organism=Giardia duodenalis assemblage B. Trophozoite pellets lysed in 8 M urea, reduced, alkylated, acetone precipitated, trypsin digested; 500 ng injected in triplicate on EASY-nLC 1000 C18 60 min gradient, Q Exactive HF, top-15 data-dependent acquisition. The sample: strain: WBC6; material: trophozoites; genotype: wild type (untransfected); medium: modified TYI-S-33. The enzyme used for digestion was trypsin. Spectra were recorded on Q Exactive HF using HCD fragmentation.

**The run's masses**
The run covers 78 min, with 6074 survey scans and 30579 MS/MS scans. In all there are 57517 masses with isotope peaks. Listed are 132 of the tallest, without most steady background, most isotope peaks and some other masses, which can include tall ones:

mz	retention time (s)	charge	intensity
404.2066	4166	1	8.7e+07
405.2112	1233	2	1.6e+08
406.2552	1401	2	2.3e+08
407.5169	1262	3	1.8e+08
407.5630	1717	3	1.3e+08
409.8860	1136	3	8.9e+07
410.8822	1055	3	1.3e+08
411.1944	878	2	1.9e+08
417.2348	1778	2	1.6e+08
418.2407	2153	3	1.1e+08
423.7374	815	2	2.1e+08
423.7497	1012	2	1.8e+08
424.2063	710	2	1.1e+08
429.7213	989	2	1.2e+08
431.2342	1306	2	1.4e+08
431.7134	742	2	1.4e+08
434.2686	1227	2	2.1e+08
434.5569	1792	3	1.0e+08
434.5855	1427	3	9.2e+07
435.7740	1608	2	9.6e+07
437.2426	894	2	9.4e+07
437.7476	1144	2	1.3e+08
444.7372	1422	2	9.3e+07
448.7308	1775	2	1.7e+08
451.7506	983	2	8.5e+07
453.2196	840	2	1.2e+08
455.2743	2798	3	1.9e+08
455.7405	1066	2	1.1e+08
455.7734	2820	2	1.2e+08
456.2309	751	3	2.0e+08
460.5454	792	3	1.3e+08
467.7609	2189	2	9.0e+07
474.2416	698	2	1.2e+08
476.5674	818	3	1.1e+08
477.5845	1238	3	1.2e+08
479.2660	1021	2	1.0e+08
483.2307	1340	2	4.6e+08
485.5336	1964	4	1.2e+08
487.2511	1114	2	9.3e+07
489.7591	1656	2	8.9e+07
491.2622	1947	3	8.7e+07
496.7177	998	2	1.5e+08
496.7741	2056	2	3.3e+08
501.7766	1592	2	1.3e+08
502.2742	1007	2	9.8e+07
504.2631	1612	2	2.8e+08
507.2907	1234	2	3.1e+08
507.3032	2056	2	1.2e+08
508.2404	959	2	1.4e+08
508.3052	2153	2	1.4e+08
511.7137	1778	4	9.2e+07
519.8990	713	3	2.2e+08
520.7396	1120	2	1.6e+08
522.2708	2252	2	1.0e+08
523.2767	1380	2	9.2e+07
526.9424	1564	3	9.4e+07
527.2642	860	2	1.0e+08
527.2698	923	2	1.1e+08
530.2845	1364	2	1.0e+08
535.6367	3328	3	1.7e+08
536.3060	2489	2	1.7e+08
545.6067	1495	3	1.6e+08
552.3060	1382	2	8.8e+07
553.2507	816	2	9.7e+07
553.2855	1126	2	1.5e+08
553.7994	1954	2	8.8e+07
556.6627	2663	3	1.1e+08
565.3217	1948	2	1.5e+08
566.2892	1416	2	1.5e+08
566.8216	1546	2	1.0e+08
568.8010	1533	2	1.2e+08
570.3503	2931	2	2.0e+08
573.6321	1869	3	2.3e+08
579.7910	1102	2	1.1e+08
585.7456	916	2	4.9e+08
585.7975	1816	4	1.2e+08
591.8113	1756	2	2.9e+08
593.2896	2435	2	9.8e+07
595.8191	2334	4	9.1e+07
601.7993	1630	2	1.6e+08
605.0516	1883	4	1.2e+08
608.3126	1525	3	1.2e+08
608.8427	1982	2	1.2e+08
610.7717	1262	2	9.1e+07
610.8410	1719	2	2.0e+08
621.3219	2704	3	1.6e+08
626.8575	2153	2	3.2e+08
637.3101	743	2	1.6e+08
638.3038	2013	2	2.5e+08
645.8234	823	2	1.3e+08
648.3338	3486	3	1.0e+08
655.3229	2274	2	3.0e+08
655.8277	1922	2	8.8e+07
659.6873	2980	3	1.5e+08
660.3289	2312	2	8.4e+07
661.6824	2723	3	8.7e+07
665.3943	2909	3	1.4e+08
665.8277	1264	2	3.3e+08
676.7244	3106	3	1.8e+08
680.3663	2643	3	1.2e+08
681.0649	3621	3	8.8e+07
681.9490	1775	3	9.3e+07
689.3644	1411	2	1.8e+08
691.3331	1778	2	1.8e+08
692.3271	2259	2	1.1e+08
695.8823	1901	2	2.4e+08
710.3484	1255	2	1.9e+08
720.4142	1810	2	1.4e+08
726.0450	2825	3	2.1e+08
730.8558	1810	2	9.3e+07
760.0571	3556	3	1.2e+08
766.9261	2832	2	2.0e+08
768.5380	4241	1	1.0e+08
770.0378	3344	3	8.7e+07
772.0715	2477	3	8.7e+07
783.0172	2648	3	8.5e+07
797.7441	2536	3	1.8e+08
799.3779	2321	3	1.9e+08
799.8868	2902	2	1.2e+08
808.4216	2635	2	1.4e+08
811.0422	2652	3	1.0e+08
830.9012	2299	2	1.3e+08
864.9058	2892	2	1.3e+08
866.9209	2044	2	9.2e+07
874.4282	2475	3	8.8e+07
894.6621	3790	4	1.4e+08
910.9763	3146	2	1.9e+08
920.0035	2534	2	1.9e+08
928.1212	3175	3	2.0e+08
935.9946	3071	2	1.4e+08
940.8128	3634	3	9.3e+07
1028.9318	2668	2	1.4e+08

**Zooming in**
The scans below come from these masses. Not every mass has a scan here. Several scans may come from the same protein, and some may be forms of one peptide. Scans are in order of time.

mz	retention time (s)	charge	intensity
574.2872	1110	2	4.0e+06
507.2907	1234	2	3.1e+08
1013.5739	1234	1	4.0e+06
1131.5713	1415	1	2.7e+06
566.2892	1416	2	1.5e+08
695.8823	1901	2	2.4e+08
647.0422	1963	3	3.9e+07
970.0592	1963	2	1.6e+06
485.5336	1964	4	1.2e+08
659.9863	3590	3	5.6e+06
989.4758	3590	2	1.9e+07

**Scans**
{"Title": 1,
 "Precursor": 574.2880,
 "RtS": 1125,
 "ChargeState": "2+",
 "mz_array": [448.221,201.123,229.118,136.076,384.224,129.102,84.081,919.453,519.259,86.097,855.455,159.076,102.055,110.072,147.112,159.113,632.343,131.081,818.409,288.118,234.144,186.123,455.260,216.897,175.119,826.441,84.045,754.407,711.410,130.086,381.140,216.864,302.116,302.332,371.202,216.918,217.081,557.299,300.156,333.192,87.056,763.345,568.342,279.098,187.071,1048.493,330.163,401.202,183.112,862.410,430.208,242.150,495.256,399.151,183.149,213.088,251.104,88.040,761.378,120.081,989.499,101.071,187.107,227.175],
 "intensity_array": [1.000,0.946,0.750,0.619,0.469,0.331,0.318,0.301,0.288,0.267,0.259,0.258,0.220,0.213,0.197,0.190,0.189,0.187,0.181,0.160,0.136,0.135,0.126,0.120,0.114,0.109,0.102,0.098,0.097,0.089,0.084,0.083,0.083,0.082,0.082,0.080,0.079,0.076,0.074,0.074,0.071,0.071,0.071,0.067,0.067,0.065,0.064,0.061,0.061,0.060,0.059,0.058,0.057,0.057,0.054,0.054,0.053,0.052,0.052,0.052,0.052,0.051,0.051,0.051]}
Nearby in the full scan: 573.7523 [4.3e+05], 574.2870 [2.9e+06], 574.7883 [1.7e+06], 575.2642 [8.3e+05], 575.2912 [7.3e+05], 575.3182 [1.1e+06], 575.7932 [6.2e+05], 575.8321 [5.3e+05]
Peak identities:
y4+: 448.221
a2+: 201.123
b2+: 229.118
y4-CH4SO+: 384.224
y1-H2O+: 129.102
imm. K-NH3: 84.081
y9+: 919.453
y5+: 519.259
imm. L/I: 86.097
y9-CH4SO+: 855.455
int. TG: 159.076
imm. E: 102.055
y1+: 147.112
y6+: 632.343
int. TG-CO: 131.081
y8+: 818.409
int. ETG: 288.118
y5-CH4SO+: 455.260
imm. E-H2O: 84.045
y8-CH4SO+: 754.407
y1-NH3+: 130.086
int. PGM[Oxidation]: 302.116
int. GEL: 300.156
y6-CH4SO+: 568.342
int. GE: 187.071
y10+: 1048.493
b3+: 330.163
int. TGEL: 401.202
y4-H2O+: 430.208
y7+: 761.378
Peptide call: VETGELAPGM[Oxidation]K
Assignment confidence: probable
Source protein: Elongation factor 1-alpha (QR46_4633, A0A132NMZ1)

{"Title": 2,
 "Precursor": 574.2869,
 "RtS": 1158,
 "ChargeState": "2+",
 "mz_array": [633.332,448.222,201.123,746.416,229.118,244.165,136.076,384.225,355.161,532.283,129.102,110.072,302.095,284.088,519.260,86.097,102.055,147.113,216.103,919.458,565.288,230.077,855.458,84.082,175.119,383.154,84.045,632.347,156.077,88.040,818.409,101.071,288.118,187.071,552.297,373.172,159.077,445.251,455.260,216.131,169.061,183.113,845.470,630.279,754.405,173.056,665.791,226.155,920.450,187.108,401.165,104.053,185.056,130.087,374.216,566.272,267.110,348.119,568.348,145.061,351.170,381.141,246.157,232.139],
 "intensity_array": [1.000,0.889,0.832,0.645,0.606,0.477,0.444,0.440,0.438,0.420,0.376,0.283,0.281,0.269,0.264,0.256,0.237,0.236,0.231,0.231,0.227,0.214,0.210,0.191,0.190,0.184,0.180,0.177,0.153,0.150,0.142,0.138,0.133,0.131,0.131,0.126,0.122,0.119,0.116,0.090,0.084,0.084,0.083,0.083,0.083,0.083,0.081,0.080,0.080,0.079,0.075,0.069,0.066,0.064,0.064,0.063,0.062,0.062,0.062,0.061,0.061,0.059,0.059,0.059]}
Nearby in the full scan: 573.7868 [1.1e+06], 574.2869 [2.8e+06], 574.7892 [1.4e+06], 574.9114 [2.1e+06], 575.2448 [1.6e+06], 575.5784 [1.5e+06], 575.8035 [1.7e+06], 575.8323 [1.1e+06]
Same precursor as scan 1. Shared peaks include that scan's b2+, y1+, y4+, y5+, y6+, y8+ and y9+.
Peak identities:
y4+: 448.222
a2+: 201.123
b2+: 229.118
y4-CH4SO+: 384.225
y1-H2O+: 129.102
y5+: 519.260
imm. L/I: 86.097
imm. E: 102.055
y1+: 147.113
y9+: 919.458
y9-CH4SO+: 855.458
imm. K-NH3: 84.082
imm. E-H2O: 84.045
y6+: 632.347
y8+: 818.409
int. ETG: 288.118
y5-CH4SO+: 455.260
y8-CH4SO+: 754.405
imm. M: 104.053
y1-NH3+: 130.087
y6-CH4SO+: 568.348
y3+: 351.170
Peptide call: VETGELAPGM[Oxidation]K
Assignment confidence: secure
Source protein: Elongation factor 1-alpha (QR46_4633, A0A132NMZ1)

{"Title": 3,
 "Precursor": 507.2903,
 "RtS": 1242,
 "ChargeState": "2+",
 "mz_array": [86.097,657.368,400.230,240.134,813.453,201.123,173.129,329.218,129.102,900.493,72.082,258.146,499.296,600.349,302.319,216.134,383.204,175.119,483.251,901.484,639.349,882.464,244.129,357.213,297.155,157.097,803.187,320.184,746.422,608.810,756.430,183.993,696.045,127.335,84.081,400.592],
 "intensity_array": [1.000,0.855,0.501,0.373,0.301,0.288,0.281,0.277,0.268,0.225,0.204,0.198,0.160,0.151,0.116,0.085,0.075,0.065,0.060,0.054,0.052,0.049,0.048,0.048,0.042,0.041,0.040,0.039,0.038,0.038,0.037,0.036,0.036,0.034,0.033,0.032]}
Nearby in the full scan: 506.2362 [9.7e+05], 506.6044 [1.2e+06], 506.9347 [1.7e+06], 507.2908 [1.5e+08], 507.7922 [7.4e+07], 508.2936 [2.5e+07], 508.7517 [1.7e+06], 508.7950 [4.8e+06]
Peak identities:
imm. L/I: 86.097
y7+: 657.368
y4+: 400.230
b3-H2O+: 240.134
y9+: 813.453
b2+: 201.123
a2+: 173.129
a4+: 329.218
int. GV-CO: 129.102
y10+: 900.493
imm. V: 72.082
b3+: 258.146
y5+: 499.296
y6+: 600.349
y4-NH3+: 383.204
y1+: 175.119
y7-H2O+: 639.349
int. SGV: 244.129
b4+: 357.213
int. GV: 157.097
y7-H2O++: 320.184
y8+: 756.430
Peptide call: ISGVGTVPAGR
Assignment confidence: secure
Source protein: Elongation factor 1-alpha (QR46_4633, A0A132NMZ1)

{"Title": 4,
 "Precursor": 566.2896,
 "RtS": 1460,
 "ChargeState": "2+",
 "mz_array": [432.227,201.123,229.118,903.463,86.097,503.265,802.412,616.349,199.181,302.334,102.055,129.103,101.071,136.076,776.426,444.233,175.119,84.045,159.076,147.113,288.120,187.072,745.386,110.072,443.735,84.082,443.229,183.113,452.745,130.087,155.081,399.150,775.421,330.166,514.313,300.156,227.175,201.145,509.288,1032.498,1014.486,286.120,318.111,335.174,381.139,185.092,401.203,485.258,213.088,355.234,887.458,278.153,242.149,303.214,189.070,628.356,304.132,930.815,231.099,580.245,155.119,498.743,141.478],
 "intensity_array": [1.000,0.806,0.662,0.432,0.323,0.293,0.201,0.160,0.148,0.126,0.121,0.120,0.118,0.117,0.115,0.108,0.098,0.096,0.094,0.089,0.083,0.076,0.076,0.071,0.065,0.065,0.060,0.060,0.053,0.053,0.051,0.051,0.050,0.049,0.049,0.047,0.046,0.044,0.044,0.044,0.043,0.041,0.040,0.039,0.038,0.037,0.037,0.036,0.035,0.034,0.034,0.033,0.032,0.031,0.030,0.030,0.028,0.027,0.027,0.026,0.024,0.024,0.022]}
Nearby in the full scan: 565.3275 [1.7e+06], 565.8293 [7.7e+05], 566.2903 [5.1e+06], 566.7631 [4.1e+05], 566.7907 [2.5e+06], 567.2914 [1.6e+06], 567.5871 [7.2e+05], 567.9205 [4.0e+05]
Compared with scan 2, the neutral mass is about 15.99 Da lighter. The peaks in common include that scan's b2+ and y1+. Shifted by that mass: scan 2's y3+ to 335.174, y4+ to 432.227, y5+ to 503.265, y6+ to 616.349, y8+ to 802.412.
Peak identities:
y4+: 432.227
a2+: 201.123
b2+: 229.118
y9+: 903.463
imm. L/I: 86.097
y5+: 503.265
y8+: 802.412
y6+: 616.349
imm. E: 102.055
y1-H2O+: 129.103
imm. E-H2O: 84.045
int. TG: 159.076
y1+: 147.113
int. ETG: 288.120
int. GE: 187.072
y7+: 745.386
imm. K-NH3: 84.082
y9-H2O++: 443.229
y1-NH3+: 130.087
int. PG: 155.081
b3+: 330.166
int. GEL: 300.156
y10+: 1032.498
y10-H2O+: 1014.486
int. PGM: 286.120
y3+: 335.174
int. TGEL: 401.203
int. ET-H2O: 213.088
y2+: 278.153
int. GM: 189.070
int. ET: 231.099
Peptide call: VETGELAPGMK
Assignment confidence: secure
Source protein: Elongation factor 1-alpha (QR46_4633, A0A132NMZ1)

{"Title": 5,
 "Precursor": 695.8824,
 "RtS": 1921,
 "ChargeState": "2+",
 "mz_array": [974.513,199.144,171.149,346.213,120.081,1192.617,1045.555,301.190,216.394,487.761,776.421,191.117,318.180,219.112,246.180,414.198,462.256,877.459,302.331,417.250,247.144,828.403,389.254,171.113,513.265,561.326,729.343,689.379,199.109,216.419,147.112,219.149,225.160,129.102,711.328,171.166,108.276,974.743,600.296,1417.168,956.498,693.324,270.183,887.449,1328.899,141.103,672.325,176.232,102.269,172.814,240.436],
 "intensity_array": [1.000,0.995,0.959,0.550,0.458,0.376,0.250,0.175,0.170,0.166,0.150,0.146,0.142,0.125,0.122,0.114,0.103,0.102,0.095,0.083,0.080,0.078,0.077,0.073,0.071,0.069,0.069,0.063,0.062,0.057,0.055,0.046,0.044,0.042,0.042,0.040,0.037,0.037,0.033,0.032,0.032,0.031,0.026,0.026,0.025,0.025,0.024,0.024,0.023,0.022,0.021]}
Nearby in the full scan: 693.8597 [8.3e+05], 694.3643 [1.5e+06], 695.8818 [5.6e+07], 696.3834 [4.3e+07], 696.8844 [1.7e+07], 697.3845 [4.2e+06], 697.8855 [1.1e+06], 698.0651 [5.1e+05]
Peak identities:
y9+: 974.513
b2+: 199.144
a2+: 171.149
b3+: 346.213
imm. F: 120.081
y11+: 1192.617
y10+: 1045.555
y9++: 487.761
y7+: 776.421
int. FA-CO: 191.117
int. VFA: 318.180
int. FA: 219.112
y2+: 246.180
int. PTSQ: 414.198
y4+: 462.256
y8+: 877.459
b4+: 417.250
int. VF: 247.144
a4+: 389.254
int. PT-CO: 171.113
int. PTSQV: 513.265
y5+: 561.326
y6+: 689.379
int. PT: 199.109
y1+: 147.112
int. VF-CO: 219.149
y1-H2O+: 129.102
int. PTSQVS: 600.296
y9-H2O+: 956.498
Peptide call: VVFAPTSQVSEVK
Assignment confidence: secure
Source protein: Elongation factor 1-alpha (QR46_4633, A0A132NMZ1)

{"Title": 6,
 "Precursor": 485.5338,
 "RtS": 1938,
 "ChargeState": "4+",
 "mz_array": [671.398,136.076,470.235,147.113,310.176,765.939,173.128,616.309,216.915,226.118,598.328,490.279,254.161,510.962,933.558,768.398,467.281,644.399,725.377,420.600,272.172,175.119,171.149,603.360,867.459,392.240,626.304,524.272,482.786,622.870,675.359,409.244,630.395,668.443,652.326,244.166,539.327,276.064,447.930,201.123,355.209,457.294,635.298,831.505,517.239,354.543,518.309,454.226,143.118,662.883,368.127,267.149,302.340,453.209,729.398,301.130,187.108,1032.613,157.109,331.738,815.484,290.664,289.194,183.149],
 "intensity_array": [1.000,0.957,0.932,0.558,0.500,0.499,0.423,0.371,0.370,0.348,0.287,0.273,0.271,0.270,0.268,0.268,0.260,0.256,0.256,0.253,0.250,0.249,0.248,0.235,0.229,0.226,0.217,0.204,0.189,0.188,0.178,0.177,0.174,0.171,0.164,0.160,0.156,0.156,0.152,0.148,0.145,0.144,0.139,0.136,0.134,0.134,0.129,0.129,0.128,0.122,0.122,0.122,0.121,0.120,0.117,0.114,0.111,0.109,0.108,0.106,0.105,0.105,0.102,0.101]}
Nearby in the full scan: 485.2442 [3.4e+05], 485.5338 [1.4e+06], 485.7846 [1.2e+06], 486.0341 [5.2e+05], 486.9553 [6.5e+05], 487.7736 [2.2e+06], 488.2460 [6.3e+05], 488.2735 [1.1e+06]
Peak identities:
y11++: 671.398
imm. Y: 136.076
b4+: 470.235
y1+: 147.113
y2+: 310.176
b13++: 765.939
b5+: 598.328
b2+: 254.161
b13+++: 510.962
b11++: 644.399
b10+++: 392.240
y4+: 524.272
b8++: 482.786
y10++: 622.870
y3+: 409.244
y5+: 652.326
b9++: 539.327
y11+++: 447.930
b3+: 355.209
y5-NH3+: 635.298
int. PIQD: 454.226
y11-NH3++: 662.883
b4-NH3+: 453.209
b5-H2O++: 290.664
Peptide call: RPTDKPLRLPIQDVYK
Assignment confidence: secure
Source protein: Elongation factor 1-alpha (QR46_4633, A0A132NMZ1)

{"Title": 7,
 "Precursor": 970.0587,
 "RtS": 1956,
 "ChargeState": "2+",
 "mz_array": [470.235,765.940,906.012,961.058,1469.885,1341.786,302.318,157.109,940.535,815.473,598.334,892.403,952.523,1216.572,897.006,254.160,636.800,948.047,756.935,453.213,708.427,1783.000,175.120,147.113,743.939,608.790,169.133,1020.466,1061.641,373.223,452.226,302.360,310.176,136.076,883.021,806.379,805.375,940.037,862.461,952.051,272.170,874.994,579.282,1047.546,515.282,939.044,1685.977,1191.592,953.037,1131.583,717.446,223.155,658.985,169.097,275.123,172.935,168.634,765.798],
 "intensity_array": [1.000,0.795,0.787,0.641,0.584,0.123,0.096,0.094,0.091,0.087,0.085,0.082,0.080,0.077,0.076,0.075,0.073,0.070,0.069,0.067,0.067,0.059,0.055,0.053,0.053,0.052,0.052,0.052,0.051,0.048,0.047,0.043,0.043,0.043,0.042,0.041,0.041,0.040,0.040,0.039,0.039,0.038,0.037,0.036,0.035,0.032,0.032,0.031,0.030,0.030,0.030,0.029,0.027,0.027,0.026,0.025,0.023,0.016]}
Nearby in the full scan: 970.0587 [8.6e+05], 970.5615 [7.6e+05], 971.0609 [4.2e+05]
Same neutral mass as scan 6, at another charge and at about the same time. The peaks in common include that scan's b2+, b4+, b5+, b13++, y1+ and y2+.
Peak identities:
b4+: 470.235
b13++: 765.940
parent-H2O++: 961.058
y12+: 1469.885
y11+: 1341.786
b14++: 815.473
b5+: 598.334
b15++: 897.006
b2+: 254.160
b13-H2O++: 756.935
b4-NH3+: 453.213
b12++: 708.427
y15+: 1783.000
y1+: 147.113
b4-H2O+: 452.226
y2+: 310.176
imm. Y: 136.076
y7+: 862.461
Peptide call: RPTDKPLRLPIQDVYK
Assignment confidence: secure
Source protein: Elongation factor 1-alpha (QR46_4633, A0A132NMZ1)

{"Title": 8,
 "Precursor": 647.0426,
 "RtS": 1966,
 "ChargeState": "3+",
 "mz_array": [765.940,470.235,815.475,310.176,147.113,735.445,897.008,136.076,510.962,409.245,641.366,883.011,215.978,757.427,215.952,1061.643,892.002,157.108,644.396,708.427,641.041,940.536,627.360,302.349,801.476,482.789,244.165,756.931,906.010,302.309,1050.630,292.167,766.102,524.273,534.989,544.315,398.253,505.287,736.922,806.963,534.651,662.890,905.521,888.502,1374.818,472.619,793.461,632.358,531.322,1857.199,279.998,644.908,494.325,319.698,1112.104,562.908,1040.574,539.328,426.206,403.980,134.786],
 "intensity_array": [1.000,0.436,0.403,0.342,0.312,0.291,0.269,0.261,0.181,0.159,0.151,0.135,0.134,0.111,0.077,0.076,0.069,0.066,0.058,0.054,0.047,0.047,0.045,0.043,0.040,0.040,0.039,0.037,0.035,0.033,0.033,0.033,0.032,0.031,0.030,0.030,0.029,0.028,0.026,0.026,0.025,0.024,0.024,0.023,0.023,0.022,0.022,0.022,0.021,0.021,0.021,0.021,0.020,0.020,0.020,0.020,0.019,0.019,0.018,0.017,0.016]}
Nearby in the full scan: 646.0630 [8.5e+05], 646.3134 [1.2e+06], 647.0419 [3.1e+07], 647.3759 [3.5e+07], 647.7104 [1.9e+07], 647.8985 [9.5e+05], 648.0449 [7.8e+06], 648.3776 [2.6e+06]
The same neutral mass as scan 6, in a different charge state and at about the same time. Recurring here: that scan's b8++, b9++, b11++, b13++, y1+, y2+, y3+ and y4+.
Peak identities:
b13++: 765.940
b4+: 470.235
b14++: 815.475
y2+: 310.176
y1+: 147.113
y12++: 735.445
b15++: 897.008
imm. Y: 136.076
y3+: 409.245
parent-NH3+++: 641.366
y15-H2O++: 883.011
b13-NH3++: 757.427
y15++: 892.002
b11++: 644.396
b12++: 708.427
parent-H2O+++: 641.041
b8++: 482.789
b13-H2O++: 756.931
y2-H2O+: 292.167
y4+: 524.273
b14-NH3++: 806.963
y11-NH3++: 662.890
b15-NH3++: 888.502
b9++: 539.328
Peptide call: RPTDKPLRLPIQDVYK
Assignment confidence: secure
Source protein: Elongation factor 1-alpha (QR46_4633, A0A132NMZ1)

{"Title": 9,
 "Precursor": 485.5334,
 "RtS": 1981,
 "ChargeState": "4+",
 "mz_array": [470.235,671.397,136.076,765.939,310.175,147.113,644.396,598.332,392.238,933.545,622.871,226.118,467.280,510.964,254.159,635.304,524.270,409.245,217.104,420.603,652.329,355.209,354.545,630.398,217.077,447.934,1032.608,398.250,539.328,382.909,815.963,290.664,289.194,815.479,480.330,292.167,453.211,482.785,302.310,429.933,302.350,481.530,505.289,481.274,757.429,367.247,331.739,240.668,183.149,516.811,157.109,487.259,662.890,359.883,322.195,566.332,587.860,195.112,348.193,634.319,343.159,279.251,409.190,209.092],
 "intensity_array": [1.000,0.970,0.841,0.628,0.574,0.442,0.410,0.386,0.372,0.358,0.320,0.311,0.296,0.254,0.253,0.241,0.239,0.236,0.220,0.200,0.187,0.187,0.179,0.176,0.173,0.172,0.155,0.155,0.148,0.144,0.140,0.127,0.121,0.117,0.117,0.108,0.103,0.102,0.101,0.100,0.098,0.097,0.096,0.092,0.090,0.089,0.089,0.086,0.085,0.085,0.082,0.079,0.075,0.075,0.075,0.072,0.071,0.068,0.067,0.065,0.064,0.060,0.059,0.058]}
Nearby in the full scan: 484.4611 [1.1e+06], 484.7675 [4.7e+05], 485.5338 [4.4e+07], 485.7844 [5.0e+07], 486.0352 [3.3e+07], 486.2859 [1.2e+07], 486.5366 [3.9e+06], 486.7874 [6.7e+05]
The same neutral mass as scan 8, at another charge and at about the same time. Shared peaks include that scan's b9++, b11++, b13++, b14++, y1+, y2+, y3+ and y4+.
Peak identities:
b4+: 470.235
y11++: 671.397
imm. Y: 136.076
b13++: 765.939
y2+: 310.175
y1+: 147.113
b11++: 644.396
b5+: 598.332
b10+++: 392.238
y10++: 622.871
b13+++: 510.964
b2+: 254.159
y5-NH3+: 635.304
y4+: 524.270
y3+: 409.245
y5+: 652.329
b3+: 355.209
y11+++: 447.934
b9++: 539.328
b5-H2O++: 290.664
b14++: 815.479
int. PLRL: 480.330
y2-H2O+: 292.167
b4-NH3+: 453.211
b8++: 482.785
b11+++: 429.933
parent-NH3++++ 13C: 481.530
parent-NH3++++: 481.274
b13-NH3++: 757.429
int. PLR: 367.247
y11-NH3++: 662.890
b9+++: 359.883
b8+++: 322.195
y9++: 566.332
b10++: 587.860
b6++: 348.193
y5-H2O+: 634.319
int. QDV: 343.159
Peptide call: RPTDKPLRLPIQDVYK
Assignment confidence: secure
Source protein: Elongation factor 1-alpha (QR46_4633, A0A132NMZ1)

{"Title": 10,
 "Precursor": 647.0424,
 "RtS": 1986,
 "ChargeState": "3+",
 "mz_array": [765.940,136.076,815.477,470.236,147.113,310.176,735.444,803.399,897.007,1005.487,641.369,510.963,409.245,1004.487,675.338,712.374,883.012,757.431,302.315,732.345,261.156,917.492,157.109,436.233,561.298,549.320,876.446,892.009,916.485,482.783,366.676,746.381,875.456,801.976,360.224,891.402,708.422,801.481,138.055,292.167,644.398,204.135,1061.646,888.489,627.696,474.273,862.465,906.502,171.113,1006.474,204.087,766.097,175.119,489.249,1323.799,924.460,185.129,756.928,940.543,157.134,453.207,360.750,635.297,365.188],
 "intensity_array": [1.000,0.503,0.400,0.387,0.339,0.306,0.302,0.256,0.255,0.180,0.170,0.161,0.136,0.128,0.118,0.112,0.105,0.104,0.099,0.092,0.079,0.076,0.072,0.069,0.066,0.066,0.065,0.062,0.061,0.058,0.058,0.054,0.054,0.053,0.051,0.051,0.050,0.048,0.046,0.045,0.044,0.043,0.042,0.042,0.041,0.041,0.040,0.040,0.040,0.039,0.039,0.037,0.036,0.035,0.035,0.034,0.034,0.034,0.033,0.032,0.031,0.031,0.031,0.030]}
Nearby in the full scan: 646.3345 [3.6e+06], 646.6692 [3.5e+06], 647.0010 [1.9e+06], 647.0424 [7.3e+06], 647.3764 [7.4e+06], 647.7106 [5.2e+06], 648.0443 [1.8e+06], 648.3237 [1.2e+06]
The same precursor as scan 8 and at about the same time. The peaks in common include scan 8's b13++, b14++, b15++, y1+, y2+, y3+, y12++ and y15++.
Peak identities:
b13++: 765.940
imm. Y: 136.076
b14++: 815.477
b4+: 470.236
y1+: 147.113
y2+: 310.176
y12++: 735.444
b15++: 897.007
parent-NH3+++: 641.369
y3+: 409.245
b13-NH3++: 757.431
y15++: 892.009
b8++: 482.783
b12++: 708.422
y2-H2O+: 292.167
b11++: 644.398
b15-NH3++: 888.489
b8-NH3++: 474.273
y7+: 862.465
b13-H2O++: 756.928
b4-NH3+: 453.207
y5-NH3+: 635.297
Peptide call: RPTDKPLRLPIQDVYK
Assignment confidence: secure
Source protein: Elongation factor 1-alpha (QR46_4633, A0A132NMZ1)

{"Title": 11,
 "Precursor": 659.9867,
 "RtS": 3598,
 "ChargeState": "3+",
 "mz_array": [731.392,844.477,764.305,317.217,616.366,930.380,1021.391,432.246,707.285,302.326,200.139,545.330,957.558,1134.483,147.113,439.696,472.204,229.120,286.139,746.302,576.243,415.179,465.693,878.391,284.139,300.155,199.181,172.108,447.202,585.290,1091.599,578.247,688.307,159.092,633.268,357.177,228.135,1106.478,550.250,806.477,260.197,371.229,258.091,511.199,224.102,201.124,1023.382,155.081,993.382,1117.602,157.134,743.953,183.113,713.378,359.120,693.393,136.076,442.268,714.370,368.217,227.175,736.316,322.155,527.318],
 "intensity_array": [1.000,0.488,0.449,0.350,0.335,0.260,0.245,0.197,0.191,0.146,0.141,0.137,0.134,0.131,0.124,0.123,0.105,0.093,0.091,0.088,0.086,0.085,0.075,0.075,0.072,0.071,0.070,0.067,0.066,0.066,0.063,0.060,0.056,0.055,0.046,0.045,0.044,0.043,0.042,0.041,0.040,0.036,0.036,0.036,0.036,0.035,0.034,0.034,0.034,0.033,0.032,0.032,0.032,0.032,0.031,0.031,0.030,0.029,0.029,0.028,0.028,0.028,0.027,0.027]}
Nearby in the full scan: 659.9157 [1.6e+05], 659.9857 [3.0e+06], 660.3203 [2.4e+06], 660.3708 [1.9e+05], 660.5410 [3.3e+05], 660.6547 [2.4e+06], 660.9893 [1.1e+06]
Peak identities:
y7+: 731.392
y8+: 844.477
b6+: 764.305
y3+: 317.217
y6+: 616.366
b8+: 1021.391
y4+: 432.246
b5+: 707.285
y5+: 545.330
y9+: 957.558
b9+: 1134.483
y1+: 147.113
int. ID: 229.120
int. IDG: 286.139
b6-H2O+: 746.302
int. PWYE: 576.243
b3+: 415.179
int. PW: 284.139
int. IDA: 300.155
int. LI-CO: 199.181
int. PWY: 447.202
b4+: 578.247
imm. W: 159.092
int. PWYEG: 633.268
int. AIDG: 357.177
a9+: 1106.478
a4+: 550.250
y2+: 260.197
int. PC[Carbamidomethyl]: 258.091
int. ID-CO: 201.124
int. GP: 155.081
y10+: 1117.602
y7-H2O+: 713.378
imm. Y: 136.076
y7-NH3+: 714.370
int. LI: 227.175
a6+: 736.316
y5-H2O+: 527.318
Peptide call: MPWYEGPC[Carbamidomethyl]LIDAIDGLK
Assignment confidence: secure
Source protein: Elongation factor 1-alpha (QR46_4633, A0A132NMZ1)

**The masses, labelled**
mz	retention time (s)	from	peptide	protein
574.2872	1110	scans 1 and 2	VETGELAPGM[Oxidation]K	Elongation factor 1-alpha (A0A132NMZ1)
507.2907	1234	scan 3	ISGVGTVPAGR	Elongation factor 1-alpha (A0A132NMZ1)
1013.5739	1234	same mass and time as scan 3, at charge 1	ISGVGTVPAGR	Elongation factor 1-alpha (A0A132NMZ1)
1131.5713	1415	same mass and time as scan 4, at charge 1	VETGELAPGMK	Elongation factor 1-alpha (A0A132NMZ1)
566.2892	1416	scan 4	VETGELAPGMK	Elongation factor 1-alpha (A0A132NMZ1)
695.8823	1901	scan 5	VVFAPTSQVSEVK	Elongation factor 1-alpha (A0A132NMZ1)
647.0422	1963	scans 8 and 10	RPTDKPLRLPIQDVYK	Elongation factor 1-alpha (A0A132NMZ1)
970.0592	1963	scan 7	RPTDKPLRLPIQDVYK	Elongation factor 1-alpha (A0A132NMZ1)
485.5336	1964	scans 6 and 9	RPTDKPLRLPIQDVYK	Elongation factor 1-alpha (A0A132NMZ1)
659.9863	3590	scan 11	MPWYEGPC[Carbamidomethyl]LIDAIDGLK	Elongation factor 1-alpha (A0A132NMZ1)
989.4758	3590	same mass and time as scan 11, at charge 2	MPWYEGPC[Carbamidomethyl]LIDAIDGLK	Elongation factor 1-alpha (A0A132NMZ1)

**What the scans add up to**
- Scans 1, 2, 3, 4, 5, 6, 7, 8, 9, 10 and 11: 5 peptides of Elongation factor 1-alpha (QR46_4633, A0A132NMZ1). These scans cover residues 209-225 and 229-279 of its 459 residues.